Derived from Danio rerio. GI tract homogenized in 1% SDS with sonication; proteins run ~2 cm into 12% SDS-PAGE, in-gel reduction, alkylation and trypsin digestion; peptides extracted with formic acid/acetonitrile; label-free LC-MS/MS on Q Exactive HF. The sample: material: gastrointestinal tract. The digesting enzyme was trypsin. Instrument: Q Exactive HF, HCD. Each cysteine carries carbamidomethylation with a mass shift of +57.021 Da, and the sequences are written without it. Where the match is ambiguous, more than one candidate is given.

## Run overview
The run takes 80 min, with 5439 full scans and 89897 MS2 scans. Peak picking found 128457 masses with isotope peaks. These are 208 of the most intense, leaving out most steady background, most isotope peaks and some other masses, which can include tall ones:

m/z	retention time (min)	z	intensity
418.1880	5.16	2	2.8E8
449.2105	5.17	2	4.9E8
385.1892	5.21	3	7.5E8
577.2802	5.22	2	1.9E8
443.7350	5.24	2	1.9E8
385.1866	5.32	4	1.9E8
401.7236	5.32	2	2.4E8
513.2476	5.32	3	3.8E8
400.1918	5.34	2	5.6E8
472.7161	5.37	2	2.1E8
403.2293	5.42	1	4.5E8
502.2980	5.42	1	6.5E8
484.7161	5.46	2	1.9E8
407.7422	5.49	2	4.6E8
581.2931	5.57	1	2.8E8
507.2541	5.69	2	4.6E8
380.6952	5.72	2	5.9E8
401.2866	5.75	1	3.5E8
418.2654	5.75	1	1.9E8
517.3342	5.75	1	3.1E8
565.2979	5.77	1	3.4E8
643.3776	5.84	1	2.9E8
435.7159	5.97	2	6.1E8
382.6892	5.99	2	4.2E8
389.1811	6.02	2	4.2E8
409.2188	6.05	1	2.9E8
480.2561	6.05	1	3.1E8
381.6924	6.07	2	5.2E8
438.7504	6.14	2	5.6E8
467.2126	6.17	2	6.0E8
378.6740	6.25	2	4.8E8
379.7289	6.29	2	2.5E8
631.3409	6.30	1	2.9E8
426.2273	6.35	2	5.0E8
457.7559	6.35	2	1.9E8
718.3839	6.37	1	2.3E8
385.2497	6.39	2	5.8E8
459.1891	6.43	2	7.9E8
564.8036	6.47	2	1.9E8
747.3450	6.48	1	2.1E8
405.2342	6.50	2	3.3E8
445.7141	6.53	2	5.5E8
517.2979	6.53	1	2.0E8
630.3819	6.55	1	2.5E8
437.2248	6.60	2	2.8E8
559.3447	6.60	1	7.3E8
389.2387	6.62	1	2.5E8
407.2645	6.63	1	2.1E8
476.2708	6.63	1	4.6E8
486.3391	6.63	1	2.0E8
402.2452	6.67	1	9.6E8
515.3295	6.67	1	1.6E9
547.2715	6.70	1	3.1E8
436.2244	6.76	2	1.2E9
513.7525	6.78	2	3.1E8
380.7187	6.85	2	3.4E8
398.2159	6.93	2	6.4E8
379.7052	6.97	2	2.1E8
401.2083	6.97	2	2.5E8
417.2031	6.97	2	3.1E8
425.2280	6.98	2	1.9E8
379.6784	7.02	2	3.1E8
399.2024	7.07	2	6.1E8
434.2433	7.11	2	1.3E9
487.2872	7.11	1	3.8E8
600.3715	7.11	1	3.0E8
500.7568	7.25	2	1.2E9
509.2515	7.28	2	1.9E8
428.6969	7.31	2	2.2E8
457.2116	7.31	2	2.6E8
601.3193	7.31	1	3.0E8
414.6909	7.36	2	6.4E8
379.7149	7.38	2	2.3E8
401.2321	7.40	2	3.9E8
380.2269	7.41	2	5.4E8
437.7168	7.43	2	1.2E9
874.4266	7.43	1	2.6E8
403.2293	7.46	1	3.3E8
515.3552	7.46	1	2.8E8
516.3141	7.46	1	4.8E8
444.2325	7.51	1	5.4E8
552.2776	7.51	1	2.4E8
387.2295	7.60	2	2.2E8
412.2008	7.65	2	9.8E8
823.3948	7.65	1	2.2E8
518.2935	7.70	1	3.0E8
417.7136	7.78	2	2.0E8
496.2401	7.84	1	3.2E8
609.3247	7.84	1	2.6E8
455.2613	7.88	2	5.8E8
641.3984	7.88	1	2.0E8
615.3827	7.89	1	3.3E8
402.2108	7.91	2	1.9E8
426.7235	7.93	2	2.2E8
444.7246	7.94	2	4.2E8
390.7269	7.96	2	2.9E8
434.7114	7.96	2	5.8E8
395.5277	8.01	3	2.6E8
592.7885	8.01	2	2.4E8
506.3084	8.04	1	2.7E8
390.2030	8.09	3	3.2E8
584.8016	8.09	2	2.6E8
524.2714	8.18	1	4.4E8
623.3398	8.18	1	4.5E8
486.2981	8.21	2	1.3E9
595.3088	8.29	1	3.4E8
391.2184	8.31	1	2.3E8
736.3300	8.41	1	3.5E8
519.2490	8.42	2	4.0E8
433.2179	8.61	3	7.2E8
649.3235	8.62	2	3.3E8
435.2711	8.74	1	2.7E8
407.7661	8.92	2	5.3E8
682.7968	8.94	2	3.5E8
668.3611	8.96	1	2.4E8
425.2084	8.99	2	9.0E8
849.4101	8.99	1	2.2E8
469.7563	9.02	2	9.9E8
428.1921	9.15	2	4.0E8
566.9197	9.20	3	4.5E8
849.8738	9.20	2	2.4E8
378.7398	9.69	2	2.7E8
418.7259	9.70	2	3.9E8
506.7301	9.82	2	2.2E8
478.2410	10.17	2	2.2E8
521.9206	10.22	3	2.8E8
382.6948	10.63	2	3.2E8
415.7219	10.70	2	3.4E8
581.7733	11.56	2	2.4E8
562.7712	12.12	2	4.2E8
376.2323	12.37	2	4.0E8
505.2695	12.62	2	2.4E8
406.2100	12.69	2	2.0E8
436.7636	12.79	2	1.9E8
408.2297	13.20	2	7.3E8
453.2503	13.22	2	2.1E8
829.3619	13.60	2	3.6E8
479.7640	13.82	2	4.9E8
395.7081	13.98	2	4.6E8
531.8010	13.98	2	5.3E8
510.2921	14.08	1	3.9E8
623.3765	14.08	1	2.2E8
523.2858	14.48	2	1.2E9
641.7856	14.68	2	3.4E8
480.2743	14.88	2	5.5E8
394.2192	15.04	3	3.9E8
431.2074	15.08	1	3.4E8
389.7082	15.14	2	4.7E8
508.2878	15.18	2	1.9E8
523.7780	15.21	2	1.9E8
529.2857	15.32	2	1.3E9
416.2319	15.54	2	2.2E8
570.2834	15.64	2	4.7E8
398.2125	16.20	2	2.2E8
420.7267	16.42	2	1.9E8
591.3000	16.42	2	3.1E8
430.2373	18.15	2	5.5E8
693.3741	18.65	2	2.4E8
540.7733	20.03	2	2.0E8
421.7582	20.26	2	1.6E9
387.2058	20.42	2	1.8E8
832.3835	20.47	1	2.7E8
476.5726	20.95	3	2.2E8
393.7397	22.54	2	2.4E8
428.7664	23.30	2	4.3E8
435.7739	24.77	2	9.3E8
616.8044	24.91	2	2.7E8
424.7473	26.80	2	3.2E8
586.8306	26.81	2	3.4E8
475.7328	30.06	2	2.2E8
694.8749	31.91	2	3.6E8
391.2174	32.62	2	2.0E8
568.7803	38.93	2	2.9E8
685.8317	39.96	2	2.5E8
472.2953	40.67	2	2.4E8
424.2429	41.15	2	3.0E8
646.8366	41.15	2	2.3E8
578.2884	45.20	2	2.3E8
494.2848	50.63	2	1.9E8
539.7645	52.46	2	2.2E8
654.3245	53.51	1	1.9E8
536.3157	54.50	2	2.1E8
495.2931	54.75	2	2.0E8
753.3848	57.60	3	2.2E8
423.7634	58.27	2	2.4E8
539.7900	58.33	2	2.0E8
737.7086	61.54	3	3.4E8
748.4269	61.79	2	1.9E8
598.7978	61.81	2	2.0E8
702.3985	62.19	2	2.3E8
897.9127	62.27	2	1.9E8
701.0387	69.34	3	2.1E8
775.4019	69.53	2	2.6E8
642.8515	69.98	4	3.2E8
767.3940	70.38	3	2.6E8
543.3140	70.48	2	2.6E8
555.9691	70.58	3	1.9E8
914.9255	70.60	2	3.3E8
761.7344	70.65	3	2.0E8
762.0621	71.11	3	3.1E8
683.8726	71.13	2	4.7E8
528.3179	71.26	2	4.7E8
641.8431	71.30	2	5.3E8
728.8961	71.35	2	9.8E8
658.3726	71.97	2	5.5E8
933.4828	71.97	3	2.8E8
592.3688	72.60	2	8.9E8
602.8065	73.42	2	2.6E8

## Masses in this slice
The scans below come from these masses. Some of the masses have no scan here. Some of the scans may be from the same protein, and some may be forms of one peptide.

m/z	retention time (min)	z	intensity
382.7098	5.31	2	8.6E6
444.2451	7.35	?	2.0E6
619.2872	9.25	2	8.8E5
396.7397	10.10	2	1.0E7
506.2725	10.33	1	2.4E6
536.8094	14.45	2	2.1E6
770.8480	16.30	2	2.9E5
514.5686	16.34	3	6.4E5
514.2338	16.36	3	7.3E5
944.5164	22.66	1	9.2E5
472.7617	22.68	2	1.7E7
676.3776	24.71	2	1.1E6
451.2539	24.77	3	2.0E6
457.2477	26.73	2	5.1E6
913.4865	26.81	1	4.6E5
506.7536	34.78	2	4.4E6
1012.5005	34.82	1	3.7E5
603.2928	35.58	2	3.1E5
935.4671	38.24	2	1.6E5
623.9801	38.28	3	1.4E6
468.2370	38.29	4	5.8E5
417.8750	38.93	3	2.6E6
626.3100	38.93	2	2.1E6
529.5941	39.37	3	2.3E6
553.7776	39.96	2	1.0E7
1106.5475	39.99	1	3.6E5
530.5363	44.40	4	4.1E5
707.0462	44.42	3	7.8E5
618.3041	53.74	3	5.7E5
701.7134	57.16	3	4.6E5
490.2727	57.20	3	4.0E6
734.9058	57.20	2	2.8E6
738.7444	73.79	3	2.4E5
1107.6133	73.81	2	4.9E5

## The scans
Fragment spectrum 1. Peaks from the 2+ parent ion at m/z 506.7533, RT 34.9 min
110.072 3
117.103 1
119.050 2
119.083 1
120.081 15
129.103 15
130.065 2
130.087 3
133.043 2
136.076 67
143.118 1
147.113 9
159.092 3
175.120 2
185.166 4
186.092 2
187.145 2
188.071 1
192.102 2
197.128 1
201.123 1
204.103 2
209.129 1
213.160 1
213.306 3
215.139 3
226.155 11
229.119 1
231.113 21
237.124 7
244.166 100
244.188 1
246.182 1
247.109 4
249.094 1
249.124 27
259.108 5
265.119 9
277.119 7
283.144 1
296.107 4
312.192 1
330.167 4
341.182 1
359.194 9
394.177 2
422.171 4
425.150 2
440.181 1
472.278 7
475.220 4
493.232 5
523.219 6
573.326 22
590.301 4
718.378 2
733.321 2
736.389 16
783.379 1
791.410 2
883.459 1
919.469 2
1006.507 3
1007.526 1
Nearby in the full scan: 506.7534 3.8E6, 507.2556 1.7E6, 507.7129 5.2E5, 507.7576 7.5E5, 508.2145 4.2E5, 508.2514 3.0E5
Marked peaks: 147.113 y(1) +K, 244.166 y(2) +P, 359.194 y(3) +D, 472.278 y(4) +I, 573.326 y(5) +T, 736.389 y(6) +Y, 883.459 y(7) +F, 277.119 b(2) +EF, 440.181 b(3) +Y, 129.103 y(1)-H2O, 130.087 y(1)-NH3, 226.155 y(2)-H2O, 341.182 y(3)-H2O, 718.378 y(6)-H2O, 259.108 b(2)-H2O, 422.171 b(3)-H2O, 523.219 b(4)-H2O, 249.124 a(2), 187.145 int TI-CO, 197.128 int TI-H2O, 201.123 int ID-CO, 215.139 int TI, 229.119 int ID, 237.124 int YT-CO, 247.109 int YT-H2O, 265.119 int YT, 330.167 int TID, 493.232 int YTID, 120.081 immonium F, 136.076 immonium Y
Candidate peptides:
1) EFYTIDPK	almost certain
Source protein: Aldehyde dehydrogenase family 3 member A2a isoform X1 (aldh3a2a, A0A8M3ASN0)

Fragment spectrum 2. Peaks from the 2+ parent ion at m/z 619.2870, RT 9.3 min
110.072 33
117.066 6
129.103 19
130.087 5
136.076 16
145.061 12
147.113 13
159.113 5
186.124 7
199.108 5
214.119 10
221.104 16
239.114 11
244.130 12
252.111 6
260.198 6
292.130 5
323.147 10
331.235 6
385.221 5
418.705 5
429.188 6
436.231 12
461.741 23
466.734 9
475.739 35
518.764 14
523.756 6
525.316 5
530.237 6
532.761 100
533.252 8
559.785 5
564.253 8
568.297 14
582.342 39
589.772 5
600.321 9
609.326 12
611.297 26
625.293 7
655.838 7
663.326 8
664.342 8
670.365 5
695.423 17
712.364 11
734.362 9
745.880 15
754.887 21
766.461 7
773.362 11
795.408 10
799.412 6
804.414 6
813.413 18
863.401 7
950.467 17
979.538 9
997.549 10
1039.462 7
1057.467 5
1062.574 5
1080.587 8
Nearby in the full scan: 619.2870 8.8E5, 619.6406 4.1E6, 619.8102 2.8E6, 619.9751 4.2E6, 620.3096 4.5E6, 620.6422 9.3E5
Marked peaks: 564.253 y(4), 663.326 y(5) +V, 734.362 y(6) +A, 863.401 y(7) +E, 670.365 y(6)-CH4SO
Candidate peptides:
1) LNM[Oxidation]EAVNQM[Oxidation]R	highly likely
Source protein: Aldehyde dehydrogenase family 3 member A2a isoform X1 (aldh3a2a, A0A8M3ASN0)

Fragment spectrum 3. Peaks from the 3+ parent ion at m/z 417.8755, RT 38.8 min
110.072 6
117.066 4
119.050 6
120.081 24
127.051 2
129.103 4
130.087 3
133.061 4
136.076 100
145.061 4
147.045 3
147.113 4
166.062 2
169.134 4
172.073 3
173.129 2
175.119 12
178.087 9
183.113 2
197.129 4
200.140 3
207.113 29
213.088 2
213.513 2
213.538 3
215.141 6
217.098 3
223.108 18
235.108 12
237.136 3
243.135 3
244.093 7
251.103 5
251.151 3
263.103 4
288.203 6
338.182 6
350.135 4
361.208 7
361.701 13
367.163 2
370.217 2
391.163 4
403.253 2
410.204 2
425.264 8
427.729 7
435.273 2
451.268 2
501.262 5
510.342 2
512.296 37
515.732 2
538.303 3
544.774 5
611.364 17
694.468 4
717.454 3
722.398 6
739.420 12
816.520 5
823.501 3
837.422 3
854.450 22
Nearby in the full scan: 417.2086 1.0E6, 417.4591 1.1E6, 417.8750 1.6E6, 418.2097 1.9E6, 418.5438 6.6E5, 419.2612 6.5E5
Marked peaks: 175.119 y(1) +R, 288.203 y(2) +L, 425.264 y(3) +H, 512.296 y(4) +S, 611.364 y(5) +V, 739.420 y(6) +Q, 370.217 y(6)^2, 854.450 y(7) +D, 427.729 y(7)^2, 501.262 y(8)^2 +F, 544.774 y(9)^2 +S, 251.103 b(2) +YS, 722.398 y(6)-NH3, 361.208 y(6)-H2O^2, 361.701 y(6)-NH3^2, 837.422 y(7)-NH3, 223.108 a(2), 207.113 int SF-CO, 217.098 int SF-H2O, 235.108 int SF, 244.093 int DQ, 251.151 int HL, 263.103 int FD, 338.182 int SHL, 350.135 int SFD, 391.163 int FDQ, 110.072 immonium H, 120.081 immonium F, 136.076 immonium Y
Candidate peptides:
1) YSFDQVSHLR	almost certain
Source protein: Aldehyde dehydrogenase family 3 member A2a isoform X1 (aldh3a2a, A0A8M3ASN0)

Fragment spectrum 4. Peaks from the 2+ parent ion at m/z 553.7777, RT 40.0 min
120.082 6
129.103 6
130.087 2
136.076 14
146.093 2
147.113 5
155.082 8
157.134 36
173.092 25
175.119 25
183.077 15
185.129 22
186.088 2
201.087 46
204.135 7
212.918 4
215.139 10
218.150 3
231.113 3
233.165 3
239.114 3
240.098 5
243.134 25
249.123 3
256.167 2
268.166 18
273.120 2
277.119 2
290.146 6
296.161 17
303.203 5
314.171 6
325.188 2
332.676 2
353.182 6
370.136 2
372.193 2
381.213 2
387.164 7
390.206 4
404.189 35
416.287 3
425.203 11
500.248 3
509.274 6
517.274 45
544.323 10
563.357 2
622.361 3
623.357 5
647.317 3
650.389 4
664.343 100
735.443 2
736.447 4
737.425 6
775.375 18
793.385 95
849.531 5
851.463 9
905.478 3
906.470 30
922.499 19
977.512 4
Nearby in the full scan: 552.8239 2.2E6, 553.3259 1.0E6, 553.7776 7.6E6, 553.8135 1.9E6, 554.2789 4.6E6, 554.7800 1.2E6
Marked peaks: 175.119 y(1) +R, 290.146 y(2) +D, 404.189 y(3) +N, 517.274 y(4) +I, 664.343 y(5) +F, 332.676 y(5)^2, 793.385 y(6) +E, 906.470 y(7) +I, 977.512 y(8) +A, 201.087 b(2) +EA, 314.171 b(3) +I, 273.120 y(2)-NH3, 387.164 y(3)-NH3, 500.248 y(4)-NH3, 647.317 y(5)-NH3, 775.375 y(6)-H2O, 183.077 b(2)-H2O, 296.161 b(3)-H2O, 425.203 b(4)-H2O, 173.092 a(2), 215.139 int IE-CO, 243.134 int IE, 249.123 int EF-CO, 277.119 int EF, 372.193 int IEF-H2O, 390.206 int IEF, 120.082 immonium F
Candidate peptides:
1) EAIEFINDR	almost certain
Source protein: Aldehyde dehydrogenase family 3 member A2a isoform X1 (aldh3a2a, A0A8M3ASN0)
Likely interfering peptide: ALANSSFLVGK (2+, m/z 553.81): 147.113 y(1), 185.129 b(2), 204.135 y(2), 256.167 b(3), 303.203 y(3), 416.287 y(4), 563.357 y(5), 650.389 y(6), 737.425 y(7), 851.463 y(8), 922.499 y(9)

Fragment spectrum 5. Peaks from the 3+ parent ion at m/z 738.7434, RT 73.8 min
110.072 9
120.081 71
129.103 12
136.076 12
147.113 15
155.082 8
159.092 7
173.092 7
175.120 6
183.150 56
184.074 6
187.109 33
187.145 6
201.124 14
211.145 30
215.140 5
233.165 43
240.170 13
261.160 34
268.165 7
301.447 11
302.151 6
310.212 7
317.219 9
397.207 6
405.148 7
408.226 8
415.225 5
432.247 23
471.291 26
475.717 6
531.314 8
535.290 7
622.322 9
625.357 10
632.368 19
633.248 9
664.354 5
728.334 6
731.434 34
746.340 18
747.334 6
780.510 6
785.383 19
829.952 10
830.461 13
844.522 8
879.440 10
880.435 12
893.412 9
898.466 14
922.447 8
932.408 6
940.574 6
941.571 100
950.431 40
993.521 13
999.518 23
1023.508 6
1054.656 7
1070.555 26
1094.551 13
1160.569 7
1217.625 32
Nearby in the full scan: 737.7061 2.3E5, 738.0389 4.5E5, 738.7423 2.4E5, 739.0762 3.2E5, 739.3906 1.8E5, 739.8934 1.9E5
Marked peaks: 147.113 y(1) +K, 317.219 y(3) +GL, 432.247 y(4) +N[Deamidated], 531.314 y(5) +V, 632.368 y(6) +T, 731.434 y(7) +V, 844.522 y(8) +I, 941.571 y(9) +P, 471.291 y(9)^2, 1054.656 y(10) +L, 633.248 b(5), 746.340 b(6) +I, 893.412 b(7) +F, 950.431 b(8) +G, 1160.569 b(10) +PI, 129.103 y(1)-H2O, 415.225 y(4)-NH3, 728.334 b(6)-H2O, 155.082 int GP, 183.150 int PI-CO, 201.124 int VT, 211.145 int PI, 233.165 int IF-CO, 261.160 int IF, 268.165 int GPI, 302.151 int FGP, 310.212 int PIV, 405.148 int M[Oxidation]QE, 625.357 int PIVTVN[Deamidated], 120.081 immonium F
Candidate peptides:
1) VM[Oxidation]QEEIFGPILPIVTVN[Deamidated]GLK	almost certain
Source protein: Aldehyde dehydrogenase family 3 member A2a isoform X1 (aldh3a2a, A0A8M3ASN0)

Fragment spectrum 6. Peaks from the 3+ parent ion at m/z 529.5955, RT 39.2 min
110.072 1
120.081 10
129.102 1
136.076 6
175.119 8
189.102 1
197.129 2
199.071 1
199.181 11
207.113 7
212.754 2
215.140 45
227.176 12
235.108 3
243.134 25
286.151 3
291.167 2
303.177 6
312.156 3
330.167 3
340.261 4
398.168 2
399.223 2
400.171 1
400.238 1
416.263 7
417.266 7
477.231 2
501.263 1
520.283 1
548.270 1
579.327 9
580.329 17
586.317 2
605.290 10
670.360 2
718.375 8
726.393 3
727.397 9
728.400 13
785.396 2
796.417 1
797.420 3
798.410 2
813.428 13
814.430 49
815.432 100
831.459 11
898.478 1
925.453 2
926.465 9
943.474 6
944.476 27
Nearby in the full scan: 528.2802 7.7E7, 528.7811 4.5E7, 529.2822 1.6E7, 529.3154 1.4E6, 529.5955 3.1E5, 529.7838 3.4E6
Marked peaks: 926.465 y(9), 129.102 y(1)-H2O, 235.108 a(2), 110.072 immonium H, 120.081 immonium F, 136.076 immonium Y
Candidate peptides:
1) FDHIFYTGNSTVGK as its M+1 isotope	about even
Source protein: Aldehyde dehydrogenase family 3 member A2a isoform X1 (aldh3a2a, A0A8M3ASN0), if the peptide is right

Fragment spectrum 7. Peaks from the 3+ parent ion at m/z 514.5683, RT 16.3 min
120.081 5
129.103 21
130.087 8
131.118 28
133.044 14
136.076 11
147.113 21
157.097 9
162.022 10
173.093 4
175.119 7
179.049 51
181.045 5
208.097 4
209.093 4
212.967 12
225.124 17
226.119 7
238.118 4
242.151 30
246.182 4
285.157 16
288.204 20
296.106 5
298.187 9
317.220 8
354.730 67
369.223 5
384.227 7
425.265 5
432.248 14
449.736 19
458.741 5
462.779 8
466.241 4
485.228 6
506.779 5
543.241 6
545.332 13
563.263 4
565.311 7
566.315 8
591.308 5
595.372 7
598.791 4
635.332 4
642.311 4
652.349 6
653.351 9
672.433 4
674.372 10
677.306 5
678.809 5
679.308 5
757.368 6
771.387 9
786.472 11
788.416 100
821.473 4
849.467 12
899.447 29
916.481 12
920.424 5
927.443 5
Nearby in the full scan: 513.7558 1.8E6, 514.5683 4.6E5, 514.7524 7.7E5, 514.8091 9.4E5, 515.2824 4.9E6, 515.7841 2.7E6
Marked peaks: 175.119 y(1) +R, 288.204 y(2) +I, 563.263 y(4) +CD, 677.306 y(5) +N, 920.424 y(7) +DK, 598.791 y(9)^2 +YI, 678.809 y(10)^2 +C, 485.228 y(11)^3 +P, 157.097 a(2), 133.044 immonium C(cam), 136.076 immonium Y, 679.308 y(10)^2 13C
Candidate peptides:
1) SPCYIDKNCDIR as its M+1 isotope	highly likely
Source protein: Aldehyde dehydrogenase family 3 member A2a isoform X1 (aldh3a2a, A0A8M3ASN0)

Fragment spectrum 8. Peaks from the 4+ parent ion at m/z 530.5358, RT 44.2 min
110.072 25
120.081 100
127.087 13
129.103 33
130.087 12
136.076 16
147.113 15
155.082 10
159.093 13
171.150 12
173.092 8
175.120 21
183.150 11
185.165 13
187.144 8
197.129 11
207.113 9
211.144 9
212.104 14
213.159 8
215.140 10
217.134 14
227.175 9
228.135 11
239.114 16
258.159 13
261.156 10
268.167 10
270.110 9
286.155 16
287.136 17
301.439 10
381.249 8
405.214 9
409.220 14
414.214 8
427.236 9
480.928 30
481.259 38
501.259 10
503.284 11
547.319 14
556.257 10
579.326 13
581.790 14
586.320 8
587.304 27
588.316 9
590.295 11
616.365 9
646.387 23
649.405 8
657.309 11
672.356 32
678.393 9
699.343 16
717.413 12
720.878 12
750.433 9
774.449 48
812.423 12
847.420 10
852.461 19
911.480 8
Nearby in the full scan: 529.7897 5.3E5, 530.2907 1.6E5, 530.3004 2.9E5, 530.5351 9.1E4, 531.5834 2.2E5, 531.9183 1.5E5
Marked peaks: 147.113 y(1) +K, 261.156 y(3) +GG, 503.284 y(5) +EL, 616.365 y(6) +L, 717.413 y(7) +T, 213.159 b(2) +LV, 129.103 y(1)-H2O, 130.087 y(1)-NH3, 185.165 a(2), 110.072 immonium H
Candidate peptides:
1) LVM[Oxidation]EAASHHLTPVTLELGGK	highly likely
Source protein: Aldehyde dehydrogenase family 3 member A2a isoform X1 (aldh3a2a, A0A8M3ASN0)

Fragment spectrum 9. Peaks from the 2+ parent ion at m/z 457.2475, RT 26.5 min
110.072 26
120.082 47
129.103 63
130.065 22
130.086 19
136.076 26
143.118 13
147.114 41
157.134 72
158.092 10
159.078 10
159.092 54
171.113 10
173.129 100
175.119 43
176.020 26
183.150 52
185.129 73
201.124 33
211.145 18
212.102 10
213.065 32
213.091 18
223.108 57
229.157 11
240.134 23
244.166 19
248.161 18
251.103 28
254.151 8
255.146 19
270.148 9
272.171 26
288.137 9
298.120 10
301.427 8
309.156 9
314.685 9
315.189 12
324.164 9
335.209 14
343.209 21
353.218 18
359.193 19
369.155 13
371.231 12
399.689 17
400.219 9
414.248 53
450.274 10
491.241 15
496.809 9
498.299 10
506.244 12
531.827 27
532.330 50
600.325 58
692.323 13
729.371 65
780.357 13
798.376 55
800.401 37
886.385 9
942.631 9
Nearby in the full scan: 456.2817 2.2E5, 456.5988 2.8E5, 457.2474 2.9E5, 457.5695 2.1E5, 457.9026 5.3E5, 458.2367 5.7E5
Marked peaks: 175.119 y(1) +R, 272.171 y(2) +P, 343.209 y(3) +A, 414.248 y(4) +A, 600.325 y(5) +W, 729.371 y(6) +E, 800.401 y(7) +A, 185.129 b(2) +LA, 158.092 y(1)-NH3, 255.146 y(2)-NH3, 157.134 a(2), 240.134 int AAP, 159.092 immonium W
Candidate peptides:
1) LAEWAAPR	almost certain
Source protein: Aldehyde dehydrogenase family 3 member A2a isoform X1 (aldh3a2a, A0A8M3ASN0)

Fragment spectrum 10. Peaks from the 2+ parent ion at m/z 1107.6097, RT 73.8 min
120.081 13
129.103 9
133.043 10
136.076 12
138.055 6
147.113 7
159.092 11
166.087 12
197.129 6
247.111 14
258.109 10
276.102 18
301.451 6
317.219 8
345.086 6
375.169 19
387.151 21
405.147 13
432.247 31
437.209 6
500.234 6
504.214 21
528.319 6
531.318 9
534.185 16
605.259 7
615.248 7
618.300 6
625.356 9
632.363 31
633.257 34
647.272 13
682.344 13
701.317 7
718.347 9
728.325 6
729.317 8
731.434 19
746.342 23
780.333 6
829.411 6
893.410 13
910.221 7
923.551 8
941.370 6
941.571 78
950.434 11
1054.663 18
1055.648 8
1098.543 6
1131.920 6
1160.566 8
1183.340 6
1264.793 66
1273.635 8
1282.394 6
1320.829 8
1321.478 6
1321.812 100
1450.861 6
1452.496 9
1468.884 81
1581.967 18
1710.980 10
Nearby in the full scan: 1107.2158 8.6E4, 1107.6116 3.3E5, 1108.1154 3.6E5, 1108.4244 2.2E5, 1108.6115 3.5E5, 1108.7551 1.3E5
Same neutral mass as scan 5, at another charge and at about the same time. The peaks in common include that scan's y(1), y(3), y(4), y(5), y(6), y(7), y(9) and y(10).
Marked peaks: 147.113 y(1) +K, 317.219 y(3) +GL, 432.247 y(4) +N[Deamidated], 531.318 y(5) +V, 632.363 y(6) +T, 731.434 y(7) +V, 941.571 y(9) +PI, 1054.663 y(10) +L, 1264.793 y(12) +PI, 1321.812 y(13) +G, 1468.884 y(14) +F, 1581.967 y(15) +I, 247.111 b(2) +VM[Oxidation], 375.169 b(3) +Q, 504.214 b(4) +E, 633.257 b(5) +E, 746.342 b(6) +I, 893.410 b(7) +F, 950.434 b(8) +G, 1160.566 b(10) +PI, 129.103 y(1)-H2O, 923.551 y(9)-H2O, 1450.861 y(14)-H2O, 615.248 b(5)-H2O, 682.344 b(6)-CH4SO, 728.325 b(6)-H2O, 729.317 b(6)-NH3, 829.411 b(7)-CH4SO, 605.259 a(5), 718.347 a(6), 258.109 int QE, 276.102 int M[Oxidation]Q, 387.151 int QEE, 405.147 int M[Oxidation]QE, 500.234 int QEEI, 534.185 int M[Oxidation]QEE, 625.356 int PIVTVN[Deamidated], 120.081 immonium F
Candidate peptides:
1) VM[Oxidation]QEEIFGPILPIVTVN[Deamidated]GLK	almost certain
Source protein: Aldehyde dehydrogenase family 3 member A2a isoform X1 (aldh3a2a, A0A8M3ASN0)

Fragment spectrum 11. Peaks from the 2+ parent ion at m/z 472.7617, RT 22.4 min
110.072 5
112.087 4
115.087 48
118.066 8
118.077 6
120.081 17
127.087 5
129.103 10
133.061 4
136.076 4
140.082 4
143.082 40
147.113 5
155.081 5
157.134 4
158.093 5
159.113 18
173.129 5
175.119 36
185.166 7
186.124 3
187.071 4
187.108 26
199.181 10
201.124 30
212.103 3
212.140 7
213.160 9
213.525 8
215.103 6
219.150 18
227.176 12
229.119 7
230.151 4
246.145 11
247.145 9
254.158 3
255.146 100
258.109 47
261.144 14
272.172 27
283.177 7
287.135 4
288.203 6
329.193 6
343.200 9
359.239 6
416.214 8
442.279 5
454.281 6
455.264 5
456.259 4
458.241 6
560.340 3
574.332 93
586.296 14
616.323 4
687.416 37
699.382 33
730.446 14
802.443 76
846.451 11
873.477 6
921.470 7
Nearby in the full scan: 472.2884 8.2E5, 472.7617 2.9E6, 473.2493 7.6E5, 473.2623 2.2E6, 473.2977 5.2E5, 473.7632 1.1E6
Marked peaks: 175.119 y(1) +R, 288.203 y(2) +L, 359.239 y(3) +A, 574.332 y(5) +TN, 687.416 y(6) +I, 802.443 y(7) +D, 873.477 y(8) +A, 143.082 b(2) +AA, 258.109 b(3) +D, 158.093 y(1)-NH3, 456.259 y(4)-NH3, 115.087 a(2), 187.071 int AD, 201.124 int DI-CO, 229.119 int DI, 287.135 int TNA, 112.087 immonium R-NH3
Candidate peptides:
1) AADITNALR	almost certain
Source protein: Aldehyde dehydrogenase family 3 member A2a isoform X1 (aldh3a2a, A0A8M3ASN0)

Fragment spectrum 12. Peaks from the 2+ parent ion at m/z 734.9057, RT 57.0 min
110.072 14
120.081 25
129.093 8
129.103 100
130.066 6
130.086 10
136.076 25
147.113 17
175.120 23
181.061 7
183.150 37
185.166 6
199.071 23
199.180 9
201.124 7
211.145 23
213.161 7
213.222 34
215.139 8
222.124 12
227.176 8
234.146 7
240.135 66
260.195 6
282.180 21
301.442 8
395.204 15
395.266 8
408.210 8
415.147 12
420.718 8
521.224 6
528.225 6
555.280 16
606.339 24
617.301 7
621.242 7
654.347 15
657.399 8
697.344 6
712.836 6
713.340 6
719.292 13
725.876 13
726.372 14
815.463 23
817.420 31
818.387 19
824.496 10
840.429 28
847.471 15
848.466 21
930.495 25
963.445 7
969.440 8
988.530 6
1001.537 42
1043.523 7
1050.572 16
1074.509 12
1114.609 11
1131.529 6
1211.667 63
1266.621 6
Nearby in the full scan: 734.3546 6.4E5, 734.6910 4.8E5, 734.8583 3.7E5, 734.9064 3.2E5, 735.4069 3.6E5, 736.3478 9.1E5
Marked peaks: 147.113 y(1) +K, 234.146 y(2) +S, 408.210 y(4) +SS, 555.280 y(5) +F, 654.347 y(6) +V, 817.420 y(7) +Y, 930.495 y(8) +L, 1001.537 y(9) +A, 1114.609 y(10) +L, 1211.667 y(11) +P, 606.339 y(11)^2, 815.463 b(7), 129.103 y(1)-H2O, 130.086 y(1)-NH3, 240.135 b(2)-H2O, 282.180 int PLA, 395.266 int PLAL, 657.399 int PLALYV, 120.081 immonium F, 136.076 immonium Y
Candidate peptides:
1) EKPLALYVFSSSK	almost certain
Source protein: Aldehyde dehydrogenase family 3 member A2a isoform X1 (aldh3a2a, A0A8M3ASN0)

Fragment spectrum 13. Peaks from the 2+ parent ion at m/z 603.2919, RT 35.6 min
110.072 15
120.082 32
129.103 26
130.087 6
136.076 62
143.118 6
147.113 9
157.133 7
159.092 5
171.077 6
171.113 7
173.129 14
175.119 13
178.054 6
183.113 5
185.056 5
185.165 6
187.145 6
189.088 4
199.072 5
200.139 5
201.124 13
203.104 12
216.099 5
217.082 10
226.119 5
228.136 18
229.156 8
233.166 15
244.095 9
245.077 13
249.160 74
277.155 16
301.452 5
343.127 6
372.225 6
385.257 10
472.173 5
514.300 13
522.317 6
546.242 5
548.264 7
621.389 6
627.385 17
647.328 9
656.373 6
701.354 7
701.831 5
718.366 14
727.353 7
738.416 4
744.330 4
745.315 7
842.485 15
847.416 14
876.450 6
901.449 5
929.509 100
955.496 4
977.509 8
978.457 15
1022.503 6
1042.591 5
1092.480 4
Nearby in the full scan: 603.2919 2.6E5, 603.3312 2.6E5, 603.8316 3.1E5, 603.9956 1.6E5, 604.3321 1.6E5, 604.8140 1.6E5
Marked peaks: 175.119 y(1) +R, 548.264 y(4) +NQM, 647.328 y(5) +V, 718.366 y(6) +A, 847.416 y(7) +E, 978.457 y(8) +M, 1092.480 y(9) +N, 228.136 b(2) +LN, 701.354 y(6)-NH3, 200.139 a(2)
Candidate peptides:
1) LNMEAVNQMR	highly likely
Source protein: Aldehyde dehydrogenase family 3 member A2a isoform X1 (aldh3a2a, A0A8M3ASN0)

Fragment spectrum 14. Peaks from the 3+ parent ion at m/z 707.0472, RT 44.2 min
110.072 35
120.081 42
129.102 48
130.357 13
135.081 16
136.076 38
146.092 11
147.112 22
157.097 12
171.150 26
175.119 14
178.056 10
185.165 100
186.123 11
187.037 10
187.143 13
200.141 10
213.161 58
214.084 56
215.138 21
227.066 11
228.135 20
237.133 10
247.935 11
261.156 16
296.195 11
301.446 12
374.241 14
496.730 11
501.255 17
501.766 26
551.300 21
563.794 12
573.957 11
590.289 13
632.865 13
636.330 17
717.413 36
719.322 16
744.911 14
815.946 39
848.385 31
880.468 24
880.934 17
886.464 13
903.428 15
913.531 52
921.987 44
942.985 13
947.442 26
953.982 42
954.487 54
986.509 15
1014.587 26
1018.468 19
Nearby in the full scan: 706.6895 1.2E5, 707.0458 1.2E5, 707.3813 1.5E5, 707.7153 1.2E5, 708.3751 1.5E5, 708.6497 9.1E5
The same neutral mass as scan 8, in a different charge state and at about the same time. Shared peaks include scan 8's b(2), y(1), y(3) and y(7).
Marked peaks: 147.112 y(1) +K, 261.156 y(3) +GG, 374.241 y(4) +L, 717.413 y(7) +TLE, 913.531 y(9) +PV, 1014.587 y(10) +T, 632.865 y(12)^2 +HL, 744.911 y(14)^2 +SH, 815.946 y(16)^2 +AA, 880.468 y(17)^2 +E, 953.982 y(18)^2 +M[Oxidation], 636.330 y(18)^3, 213.161 b(2) +LV, 496.730 b(9)^2, 129.102 y(1)-H2O, 186.123 y(2)-H2O, 921.987 y(18)-CH4SO^2, 296.195 b(3)-CH4SO, 185.165 a(2), 228.135 int LGG, 110.072 immonium H, 954.487 y(18)^2 13C
Candidate peptides:
1) LVM[Oxidation]EAASHHLTPVTLELGGK	almost certain
Source protein: Aldehyde dehydrogenase family 3 member A2a isoform X1 (aldh3a2a, A0A8M3ASN0)

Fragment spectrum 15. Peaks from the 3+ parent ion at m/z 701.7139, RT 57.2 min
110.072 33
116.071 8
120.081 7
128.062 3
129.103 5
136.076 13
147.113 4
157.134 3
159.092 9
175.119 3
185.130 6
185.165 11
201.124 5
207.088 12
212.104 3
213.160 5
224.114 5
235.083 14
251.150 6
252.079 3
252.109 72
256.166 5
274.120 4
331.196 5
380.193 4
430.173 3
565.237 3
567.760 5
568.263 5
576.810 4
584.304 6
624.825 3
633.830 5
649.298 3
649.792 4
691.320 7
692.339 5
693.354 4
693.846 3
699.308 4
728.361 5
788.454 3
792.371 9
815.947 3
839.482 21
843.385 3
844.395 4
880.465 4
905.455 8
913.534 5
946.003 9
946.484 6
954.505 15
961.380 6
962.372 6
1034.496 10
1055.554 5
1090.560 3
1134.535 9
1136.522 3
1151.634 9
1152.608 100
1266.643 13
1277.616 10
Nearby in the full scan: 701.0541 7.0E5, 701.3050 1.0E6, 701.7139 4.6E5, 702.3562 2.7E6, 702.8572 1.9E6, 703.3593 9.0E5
Relative to scan 14, the neutral mass is about 16.00 Da lighter. Recurring here: that scan's b(2), y(1), y(9), y(16)^2 and y(17)^2. Shifted by that mass, divided by the ion's charge: that scan's y(18)^2 to 946.003.
Marked peaks: 147.113 y(1) +K, 913.534 y(9), 815.947 y(16)^2, 880.465 y(17)^2 +E, 946.003 y(18)^2 +M, 213.160 b(2) +LV, 129.103 y(1)-H2O, 185.165 a(2), 110.072 immonium H
Candidate peptides:
1) LVMEAASHHLTPVTLELGGK	highly likely
Source protein: Aldehyde dehydrogenase family 3 member A2a isoform X1 (aldh3a2a, A0A8M3ASN0)

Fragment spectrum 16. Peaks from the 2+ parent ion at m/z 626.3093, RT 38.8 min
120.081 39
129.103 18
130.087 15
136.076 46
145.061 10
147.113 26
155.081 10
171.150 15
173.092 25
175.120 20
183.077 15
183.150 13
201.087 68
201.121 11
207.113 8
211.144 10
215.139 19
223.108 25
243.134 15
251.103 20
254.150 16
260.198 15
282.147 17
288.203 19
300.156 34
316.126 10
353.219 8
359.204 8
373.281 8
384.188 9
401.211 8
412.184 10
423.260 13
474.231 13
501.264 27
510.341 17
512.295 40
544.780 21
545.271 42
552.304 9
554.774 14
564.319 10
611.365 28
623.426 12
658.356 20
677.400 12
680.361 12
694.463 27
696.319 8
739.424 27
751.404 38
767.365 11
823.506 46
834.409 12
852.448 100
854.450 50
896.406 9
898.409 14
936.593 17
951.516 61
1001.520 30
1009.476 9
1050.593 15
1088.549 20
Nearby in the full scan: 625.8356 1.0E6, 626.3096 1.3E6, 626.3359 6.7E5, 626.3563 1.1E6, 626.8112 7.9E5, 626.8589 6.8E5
Same neutral mass as scan 3, in a different charge state and at about the same time. Shared peaks include scan 3's y(1), y(2), y(4), y(5), y(6), y(7), y(8)^2 and y(9)^2.
Marked peaks: 175.120 y(1) +R, 288.203 y(2) +L, 512.295 y(4) +SH, 611.365 y(5) +V, 739.424 y(6) +Q, 854.450 y(7) +D, 1001.520 y(8) +F, 501.264 y(8)^2, 1088.549 y(9) +S, 544.780 y(9)^2, 251.103 b(2) +YS, 223.108 a(2), 120.081 immonium F, 136.076 immonium Y
Candidate peptides:
1) YSFDQVSHLR	almost certain
Source protein: Aldehyde dehydrogenase family 3 member A2a isoform X1 (aldh3a2a, A0A8M3ASN0)
Likely interfering peptide: GSGNLEAIHLIK (2+, m/z 626.36): 145.061 b(2), 147.113 y(1), 260.198 y(2), 316.126 b(4), 373.281 y(3), 510.341 y(4), 623.426 y(5), 694.463 y(6), 823.506 y(7), 936.593 y(8)

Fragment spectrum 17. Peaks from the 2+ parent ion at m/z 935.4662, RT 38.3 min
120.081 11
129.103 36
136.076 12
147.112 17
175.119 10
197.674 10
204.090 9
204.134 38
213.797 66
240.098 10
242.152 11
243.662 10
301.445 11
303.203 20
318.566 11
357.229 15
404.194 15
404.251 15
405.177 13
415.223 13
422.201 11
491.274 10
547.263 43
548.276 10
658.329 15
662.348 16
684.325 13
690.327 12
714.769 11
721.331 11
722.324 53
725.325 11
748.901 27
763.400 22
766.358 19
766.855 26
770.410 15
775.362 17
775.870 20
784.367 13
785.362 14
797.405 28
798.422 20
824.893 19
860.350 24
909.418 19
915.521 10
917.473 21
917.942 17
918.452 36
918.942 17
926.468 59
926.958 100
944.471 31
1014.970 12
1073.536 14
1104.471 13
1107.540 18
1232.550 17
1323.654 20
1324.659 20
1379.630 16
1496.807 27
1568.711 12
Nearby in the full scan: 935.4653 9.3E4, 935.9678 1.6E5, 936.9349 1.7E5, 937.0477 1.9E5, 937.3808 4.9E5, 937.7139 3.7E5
Marked peaks: 147.112 y(1) +K, 204.134 y(2) +G, 303.203 y(3) +V, 404.251 y(4) +T, 491.274 y(5) +S, 662.348 y(7) +GN, 763.400 y(8) +T, 926.468 y(9) +Y, 1073.536 y(10) +F, 1323.654 y(12) +HI, 547.263 b(4), 684.325 b(5) +H, 797.405 b(6) +I, 944.471 b(7) +F, 1107.540 b(8) +Y, 1379.630 b(11) +TGN, 690.327 b(11)^2, 784.367 b(13)^2 +ST, 129.103 y(1)-H2O, 909.418 y(9)-NH3, 1568.711 y(14)-NH3, 725.325 b(12)-NH3^2, 775.362 b(13)-H2O^2, 775.870 b(13)-NH3^2, 824.893 b(14)-H2O^2, 926.958 prec-NH3^2, 120.081 immonium F, 136.076 immonium Y, 1324.659 y(12) 13C
Candidate peptides:
1) QRFDHIFYTGNSTVGK	almost certain
Source protein: Aldehyde dehydrogenase family 3 member A2a isoform X1 (aldh3a2a, A0A8M3ASN0)

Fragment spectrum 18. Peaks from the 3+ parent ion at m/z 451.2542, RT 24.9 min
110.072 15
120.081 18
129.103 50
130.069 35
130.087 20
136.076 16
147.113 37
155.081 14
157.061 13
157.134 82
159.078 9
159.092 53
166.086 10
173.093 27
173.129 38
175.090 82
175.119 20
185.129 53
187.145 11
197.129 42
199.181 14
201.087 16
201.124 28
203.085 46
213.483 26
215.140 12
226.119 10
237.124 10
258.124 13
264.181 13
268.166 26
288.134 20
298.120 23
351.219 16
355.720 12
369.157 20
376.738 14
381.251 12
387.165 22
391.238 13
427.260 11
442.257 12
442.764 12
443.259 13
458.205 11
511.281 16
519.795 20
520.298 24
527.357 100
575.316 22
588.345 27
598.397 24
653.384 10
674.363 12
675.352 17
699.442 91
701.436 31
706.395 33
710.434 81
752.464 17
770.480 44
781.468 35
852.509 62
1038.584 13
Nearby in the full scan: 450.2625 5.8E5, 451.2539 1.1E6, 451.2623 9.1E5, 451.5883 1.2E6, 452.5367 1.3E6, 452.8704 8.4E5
Relative to scan 9, this peptide measures about 438.26 Da heavier. The peaks in common include scan 9's b(2). Moved by the same mass: that scan's y(2) to 710.434 (y(6) here), y(3) to 781.468 (y(7) here), y(4) to 852.509 (y(8) here), y(5) to 1038.584 (y(9) here).
Marked peaks: 147.113 y(1) +K, 710.434 y(6), 355.720 y(6)^2, 781.468 y(7) +A, 391.238 y(7)^2, 852.509 y(8) +A, 1038.584 y(9) +W, 519.795 y(9)^2, 185.129 b(2) +LA, 129.103 y(1)-H2O, 130.087 y(1)-NH3, 511.281 y(9)-NH3^2, 575.316 y(10)-H2O^2, 157.134 a(2), 369.157 int AEW-H2O, 387.165 int AEW, 458.205 int AEWA, 159.092 immonium W, 520.298 y(9)^2 13C
Candidate peptides:
1) LAEWAAPRPVNK	almost certain
Source protein: Aldehyde dehydrogenase family 3 member A2a isoform X1 (aldh3a2a, A0A8M3ASN0)

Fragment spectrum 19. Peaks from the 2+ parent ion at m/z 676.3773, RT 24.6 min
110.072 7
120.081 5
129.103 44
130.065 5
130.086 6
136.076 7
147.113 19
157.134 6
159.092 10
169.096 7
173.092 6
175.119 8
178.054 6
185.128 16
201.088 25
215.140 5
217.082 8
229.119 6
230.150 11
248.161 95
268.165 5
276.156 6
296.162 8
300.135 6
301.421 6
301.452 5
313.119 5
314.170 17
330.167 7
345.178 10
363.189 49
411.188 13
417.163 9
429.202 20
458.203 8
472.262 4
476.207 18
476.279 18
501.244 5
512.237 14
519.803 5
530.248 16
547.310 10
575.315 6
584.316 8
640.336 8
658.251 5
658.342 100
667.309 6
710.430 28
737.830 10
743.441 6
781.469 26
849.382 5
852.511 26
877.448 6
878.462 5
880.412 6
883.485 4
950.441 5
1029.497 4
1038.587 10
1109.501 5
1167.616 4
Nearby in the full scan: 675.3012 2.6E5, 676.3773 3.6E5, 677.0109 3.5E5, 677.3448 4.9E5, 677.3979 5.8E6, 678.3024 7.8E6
Same neutral mass as scan 18, at another charge and at about the same time. Shared peaks include scan 18's b(2), y(1), y(6), y(7), y(8), y(9) and y(9)^2.
Marked peaks: 147.113 y(1) +K, 710.430 y(6), 781.469 y(7) +A, 852.511 y(8) +A, 1038.587 y(9) +W, 519.803 y(9)^2, 1167.616 y(10) +E, 584.316 y(10)^2, 185.128 b(2) +LA, 314.170 b(3) +E, 129.103 y(1)-H2O, 130.086 y(1)-NH3, 575.315 y(10)-H2O^2, 296.162 b(3)-H2O, 878.462 b(8)-NH3, 157.134 a(2), 458.203 int AEWA, 159.092 immonium W
Candidate peptides:
1) LAEWAAPRPVNK	almost certain
Source protein: Aldehyde dehydrogenase family 3 member A2a isoform X1 (aldh3a2a, A0A8M3ASN0)

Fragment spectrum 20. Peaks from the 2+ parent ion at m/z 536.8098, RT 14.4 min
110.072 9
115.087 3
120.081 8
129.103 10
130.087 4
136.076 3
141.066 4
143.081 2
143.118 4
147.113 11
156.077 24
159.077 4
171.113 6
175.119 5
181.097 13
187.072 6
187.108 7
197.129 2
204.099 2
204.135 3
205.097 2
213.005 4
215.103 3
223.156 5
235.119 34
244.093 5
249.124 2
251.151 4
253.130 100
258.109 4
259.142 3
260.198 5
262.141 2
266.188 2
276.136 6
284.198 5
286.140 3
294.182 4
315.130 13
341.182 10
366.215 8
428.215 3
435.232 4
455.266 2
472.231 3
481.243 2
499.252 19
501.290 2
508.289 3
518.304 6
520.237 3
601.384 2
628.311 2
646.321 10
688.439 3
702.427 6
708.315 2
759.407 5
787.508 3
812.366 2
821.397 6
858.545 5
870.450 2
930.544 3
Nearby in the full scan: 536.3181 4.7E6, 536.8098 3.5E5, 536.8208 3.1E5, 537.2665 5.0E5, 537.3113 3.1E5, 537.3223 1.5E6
Against scan 11, this peptide measures about 128.10 Da heavier. Shared peaks include that scan's b(2) and b(3). Moved by the same mass: that scan's y(5) to 702.427 (y(6) here), y(7) to 930.544 (y(8) here).
Marked peaks: 147.113 y(1) +K, 601.384 y(5), 702.427 y(6) +T, 930.544 y(8) +DI, 501.290 y(9)^2 +A, 143.081 b(2) +AA, 258.109 b(3) +D, 472.231 b(5) +IT, 129.103 y(1)-H2O, 130.087 y(1)-NH3, 115.087 a(2)
Candidate peptides:
1) AADITNALRK	highly likely
Source protein: Aldehyde dehydrogenase family 3 member A2a isoform X1 (aldh3a2a, A0A8M3ASN0)

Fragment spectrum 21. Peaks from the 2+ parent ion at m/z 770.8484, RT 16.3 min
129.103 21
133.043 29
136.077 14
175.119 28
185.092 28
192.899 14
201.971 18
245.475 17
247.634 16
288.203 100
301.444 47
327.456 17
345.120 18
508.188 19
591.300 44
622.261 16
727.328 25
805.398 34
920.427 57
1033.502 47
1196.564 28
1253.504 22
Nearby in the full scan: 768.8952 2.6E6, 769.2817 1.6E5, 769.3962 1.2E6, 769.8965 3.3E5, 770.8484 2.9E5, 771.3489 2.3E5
Marked peaks: 175.119 y(1) +R, 288.203 y(2) +I, 805.398 y(6), 920.427 y(7) +D, 1033.502 y(8) +I, 1196.564 y(9) +Y, 727.328 y(11)^2 +PC, 185.092 b(2) +SP, 345.120 b(3) +C, 508.188 b(4) +Y, 1253.504 b(10), 133.043 immonium C(cam), 136.077 immonium Y
Candidate peptides:
1) SPCYIDKNCDIR	almost certain
Source protein: Aldehyde dehydrogenase family 3 member A2a isoform X1 (aldh3a2a, A0A8M3ASN0)

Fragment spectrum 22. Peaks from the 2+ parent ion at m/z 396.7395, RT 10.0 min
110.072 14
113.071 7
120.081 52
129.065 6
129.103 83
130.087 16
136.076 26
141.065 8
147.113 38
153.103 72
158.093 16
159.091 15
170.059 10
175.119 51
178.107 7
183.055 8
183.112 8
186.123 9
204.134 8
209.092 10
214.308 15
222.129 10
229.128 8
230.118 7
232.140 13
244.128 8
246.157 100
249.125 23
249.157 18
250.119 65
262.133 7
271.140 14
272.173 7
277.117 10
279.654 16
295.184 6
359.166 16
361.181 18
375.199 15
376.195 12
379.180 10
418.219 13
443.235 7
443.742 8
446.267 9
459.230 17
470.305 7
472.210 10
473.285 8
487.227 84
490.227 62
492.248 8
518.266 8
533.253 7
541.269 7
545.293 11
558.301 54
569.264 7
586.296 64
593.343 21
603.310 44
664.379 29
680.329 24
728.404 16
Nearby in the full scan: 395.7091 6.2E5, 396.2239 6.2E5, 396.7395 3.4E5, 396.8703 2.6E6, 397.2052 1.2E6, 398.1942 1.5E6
Marked peaks: 175.119 y(1) +R, 232.140 y(2) +G, 593.343 y(5) +FLT, 664.379 y(6) +A, 158.093 y(1)-NH3, 183.112 b(2)-NH3, 120.081 immonium F
Candidate peptides:
1) KAFLTGR	highly likely
Source protein: Aldehyde dehydrogenase family 3 member A2a isoform X1 (aldh3a2a, A0A8M3ASN0)

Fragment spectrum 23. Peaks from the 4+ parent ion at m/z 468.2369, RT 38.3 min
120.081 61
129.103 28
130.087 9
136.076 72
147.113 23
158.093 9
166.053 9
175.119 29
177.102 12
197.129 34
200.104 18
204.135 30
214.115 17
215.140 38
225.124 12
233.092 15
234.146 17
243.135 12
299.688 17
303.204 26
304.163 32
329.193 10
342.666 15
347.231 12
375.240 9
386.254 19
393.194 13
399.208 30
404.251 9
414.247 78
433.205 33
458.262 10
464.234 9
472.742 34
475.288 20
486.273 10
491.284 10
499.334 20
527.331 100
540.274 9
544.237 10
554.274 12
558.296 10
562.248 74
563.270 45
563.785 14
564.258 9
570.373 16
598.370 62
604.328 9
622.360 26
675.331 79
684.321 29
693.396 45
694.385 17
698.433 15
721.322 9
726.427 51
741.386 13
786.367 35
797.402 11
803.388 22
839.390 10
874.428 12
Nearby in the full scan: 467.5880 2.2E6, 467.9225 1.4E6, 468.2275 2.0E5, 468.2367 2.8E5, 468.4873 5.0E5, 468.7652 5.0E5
The same neutral mass as scan 17, at another charge and at about the same time. Recurring here: scan 17's b(5), b(6), y(1), y(2), y(3), y(4) and y(5).
Marked peaks: 147.113 y(1) +K, 204.135 y(2) +G, 303.204 y(3) +V, 404.251 y(4) +T, 491.284 y(5) +S, 684.321 b(5), 342.666 b(5)^2, 797.402 b(6) +I, 399.208 b(6)^2, 472.742 b(7)^2 +F, 554.274 b(8)^2 +Y, 129.103 y(1)-H2O, 130.087 y(1)-NH3, 120.081 immonium F, 136.076 immonium Y
Candidate peptides:
1) QRFDHIFYTGNSTVGK	almost certain
Source protein: Aldehyde dehydrogenase family 3 member A2a isoform X1 (aldh3a2a, A0A8M3ASN0)

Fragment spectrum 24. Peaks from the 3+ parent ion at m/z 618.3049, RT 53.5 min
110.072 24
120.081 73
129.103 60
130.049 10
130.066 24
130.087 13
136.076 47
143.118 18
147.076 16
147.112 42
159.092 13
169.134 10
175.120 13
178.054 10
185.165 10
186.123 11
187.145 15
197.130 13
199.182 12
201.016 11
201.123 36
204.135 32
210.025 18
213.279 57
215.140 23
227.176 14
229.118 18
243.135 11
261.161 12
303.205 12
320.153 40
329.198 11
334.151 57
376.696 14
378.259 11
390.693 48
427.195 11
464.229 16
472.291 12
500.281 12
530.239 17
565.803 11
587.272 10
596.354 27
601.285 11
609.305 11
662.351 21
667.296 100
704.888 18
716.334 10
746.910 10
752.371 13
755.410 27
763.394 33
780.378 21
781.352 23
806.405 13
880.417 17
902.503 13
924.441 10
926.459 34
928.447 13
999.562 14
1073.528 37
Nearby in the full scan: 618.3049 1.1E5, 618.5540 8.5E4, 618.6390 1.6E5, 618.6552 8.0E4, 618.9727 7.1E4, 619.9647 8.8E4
Compared with scan 17, this peptide measures about 17.02 Da lighter. Shared peaks include scan 17's y(1), y(2), y(3), y(7), y(8), y(9) and y(10). Shifted by that mass: scan 17's b(4) to 530.239, b(5) to 667.296, b(6) to 780.378.
Marked peaks: 147.112 y(1) +K, 204.135 y(2) +G, 303.205 y(3) +V, 662.351 y(7), 763.394 y(8) +T, 926.459 y(9) +Y, 1073.528 y(10) +F, 530.239 b(4), 667.296 b(5) +H, 334.151 b(5)^2, 780.378 b(6) +I, 390.693 b(6)^2, 464.229 b(7)^2 +F, 129.103 y(1)-H2O, 130.087 y(1)-NH3, 186.123 y(2)-H2O, 587.272 b(9)-H2O^2, 716.334 b(12)-H2O^2, 201.123 int TV, 261.161 int IF, 110.072 immonium H, 120.081 immonium F, 136.076 immonium Y
Candidate peptides:
1) [Gln->pyro-Glu]-QRFDHIFYTGNSTVGK	almost certain
Source protein: Aldehyde dehydrogenase family 3 member A2a isoform X1 (aldh3a2a, A0A8M3ASN0)

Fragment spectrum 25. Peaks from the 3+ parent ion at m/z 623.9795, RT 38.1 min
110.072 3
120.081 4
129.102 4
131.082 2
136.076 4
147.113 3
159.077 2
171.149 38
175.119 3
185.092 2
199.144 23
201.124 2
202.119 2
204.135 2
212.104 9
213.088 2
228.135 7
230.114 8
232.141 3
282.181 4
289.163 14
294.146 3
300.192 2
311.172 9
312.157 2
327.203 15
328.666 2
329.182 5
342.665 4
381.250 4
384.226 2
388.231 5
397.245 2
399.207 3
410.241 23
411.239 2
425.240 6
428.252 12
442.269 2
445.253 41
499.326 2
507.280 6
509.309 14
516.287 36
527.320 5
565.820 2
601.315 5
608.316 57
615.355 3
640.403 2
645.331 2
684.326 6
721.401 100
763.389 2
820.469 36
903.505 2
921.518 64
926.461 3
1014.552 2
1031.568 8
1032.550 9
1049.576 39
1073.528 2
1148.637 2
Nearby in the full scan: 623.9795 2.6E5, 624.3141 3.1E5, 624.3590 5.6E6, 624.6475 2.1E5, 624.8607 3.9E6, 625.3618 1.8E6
Same neutral mass as scan 17, in a different charge state and at about the same time. Recurring here: scan 17's b(5), y(1), y(2), y(9) and y(10).
Marked peaks: 147.113 y(1) +K, 204.135 y(2) +G, 926.461 y(9), 1073.528 y(10) +F, 684.326 b(5), 342.665 b(5)^2, 399.207 b(6)^2 +I, 129.102 y(1)-H2O, 110.072 immonium H, 120.081 immonium F, 136.076 immonium Y
Candidate peptides:
1) QRFDHIFYTGNSTVGK	highly likely
Source protein: Aldehyde dehydrogenase family 3 member A2a isoform X1 (aldh3a2a, A0A8M3ASN0)
Likely interfering peptide: VVQTVLYGVGGR (2+, m/z 624.36): 175.119 y(1), 199.144 b(2), 232.141 y(2), 289.163 y(3), 327.203 b(3), 388.231 y(4), 428.252 b(4), 445.253 y(5), 527.320 b(5), 608.316 y(6), 640.403 b(6), 721.401 y(7), 820.469 y(8), 921.518 y(9), 1049.576 y(10)

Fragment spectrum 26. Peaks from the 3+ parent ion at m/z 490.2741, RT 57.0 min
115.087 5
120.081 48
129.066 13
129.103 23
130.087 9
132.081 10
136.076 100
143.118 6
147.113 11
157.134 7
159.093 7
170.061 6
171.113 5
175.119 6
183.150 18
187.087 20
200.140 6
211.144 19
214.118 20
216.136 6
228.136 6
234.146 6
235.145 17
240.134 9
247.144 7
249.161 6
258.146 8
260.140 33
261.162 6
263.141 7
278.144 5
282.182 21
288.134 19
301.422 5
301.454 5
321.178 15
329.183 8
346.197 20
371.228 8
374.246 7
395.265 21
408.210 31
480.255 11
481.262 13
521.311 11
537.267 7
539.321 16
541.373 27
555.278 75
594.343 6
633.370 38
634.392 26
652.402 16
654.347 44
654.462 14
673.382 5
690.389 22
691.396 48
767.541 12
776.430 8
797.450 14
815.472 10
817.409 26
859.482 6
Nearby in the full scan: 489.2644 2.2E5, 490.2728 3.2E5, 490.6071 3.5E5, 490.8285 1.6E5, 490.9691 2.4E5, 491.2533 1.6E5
The same neutral mass as scan 12, at another charge and at about the same time. Shared peaks include scan 12's b(7), y(1), y(2), y(4), y(5), y(6) and y(7).
Marked peaks: 147.113 y(1) +K, 234.146 y(2) +S, 321.178 y(3) +S, 408.210 y(4) +S, 555.278 y(5) +F, 278.144 y(5)^2, 654.347 y(6) +V, 817.409 y(7) +Y, 258.146 b(2) +EK, 539.321 b(5) +PLA, 652.402 b(6) +L, 815.472 b(7) +Y, 129.103 y(1)-H2O, 130.087 y(1)-NH3, 216.136 y(2)-H2O, 537.267 y(5)-H2O, 240.134 b(2)-H2O, 521.311 b(5)-H2O, 261.162 b(5)-H2O^2, 634.392 b(6)-H2O, 797.450 b(7)-H2O, 183.150 int PL-CO, 211.144 int PL, 235.145 int YV-CO, 247.144 int VF, 263.141 int YV, 282.182 int PLA, 395.265 int PLAL, 120.081 immonium F, 136.076 immonium Y
Candidate peptides:
1) EKPLALYVFSSSK	almost certain
Source protein: Aldehyde dehydrogenase family 3 member A2a isoform X1 (aldh3a2a, A0A8M3ASN0)

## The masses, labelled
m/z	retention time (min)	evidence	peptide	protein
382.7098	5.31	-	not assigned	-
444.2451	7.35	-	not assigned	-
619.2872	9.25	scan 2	LNM[Oxidation]EAVNQM[Oxidation]R	aldh3a2a
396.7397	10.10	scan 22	KAFLTGR	aldh3a2a
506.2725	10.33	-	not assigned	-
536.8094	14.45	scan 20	AADITNALRK	aldh3a2a
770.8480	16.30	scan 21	SPCYIDKNCDIR	aldh3a2a
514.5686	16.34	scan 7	SPCYIDKNCDIR as its M+1 isotope	aldh3a2a
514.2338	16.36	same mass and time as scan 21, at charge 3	SPCYIDKNCDIR	aldh3a2a
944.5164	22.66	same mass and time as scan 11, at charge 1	AADITNALR	aldh3a2a
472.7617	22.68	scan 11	AADITNALR	aldh3a2a
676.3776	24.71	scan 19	LAEWAAPRPVNK	aldh3a2a
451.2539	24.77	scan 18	LAEWAAPRPVNK	aldh3a2a
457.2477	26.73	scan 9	LAEWAAPR	aldh3a2a
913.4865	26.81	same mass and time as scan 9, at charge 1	LAEWAAPR	aldh3a2a
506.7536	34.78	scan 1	EFYTIDPK	aldh3a2a
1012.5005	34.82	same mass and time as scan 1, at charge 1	EFYTIDPK	aldh3a2a
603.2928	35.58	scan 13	LNMEAVNQMR	aldh3a2a
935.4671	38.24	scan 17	QRFDHIFYTGNSTVGK	aldh3a2a
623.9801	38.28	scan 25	QRFDHIFYTGNSTVGK	aldh3a2a
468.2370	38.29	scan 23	QRFDHIFYTGNSTVGK	aldh3a2a
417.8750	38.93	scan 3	YSFDQVSHLR	aldh3a2a
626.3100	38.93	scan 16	YSFDQVSHLR	aldh3a2a
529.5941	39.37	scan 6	FDHIFYTGNSTVGK as its M+1 isotope (uncertain)	aldh3a2a, if the peptide is right
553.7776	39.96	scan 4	EAIEFINDR	aldh3a2a
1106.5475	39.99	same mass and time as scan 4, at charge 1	EAIEFINDR	aldh3a2a
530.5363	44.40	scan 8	LVM[Oxidation]EAASHHLTPVTLELGGK	aldh3a2a
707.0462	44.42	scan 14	LVM[Oxidation]EAASHHLTPVTLELGGK	aldh3a2a
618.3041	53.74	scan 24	[Gln->pyro-Glu]-QRFDHIFYTGNSTVGK	aldh3a2a
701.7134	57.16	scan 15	LVMEAASHHLTPVTLELGGK	aldh3a2a
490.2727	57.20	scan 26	EKPLALYVFSSSK	aldh3a2a
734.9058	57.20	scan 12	EKPLALYVFSSSK	aldh3a2a
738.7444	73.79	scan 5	VM[Oxidation]QEEIFGPILPIVTVN[Deamidated]GLK	aldh3a2a
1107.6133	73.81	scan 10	VM[Oxidation]QEEIFGPILPIVTVN[Deamidated]GLK	aldh3a2a

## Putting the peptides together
- Scans 1, 2, 3, 4, 5, 7, 8, 9, 10, 11, 12, 13, 14, 15, 16, 17, 18, 19, 20, 21, 22, 23, 24, 25 and 26: 14 peptides of Aldehyde dehydrogenase family 3 member A2a isoform X1 (aldh3a2a, A0A8M3ASN0). These scans cover residues 14-20, 42-51, 79-90, 179-226, 270-277, 330-371, 417-426 and 433-442 of its 489 residues. Scan 6 may belong here too.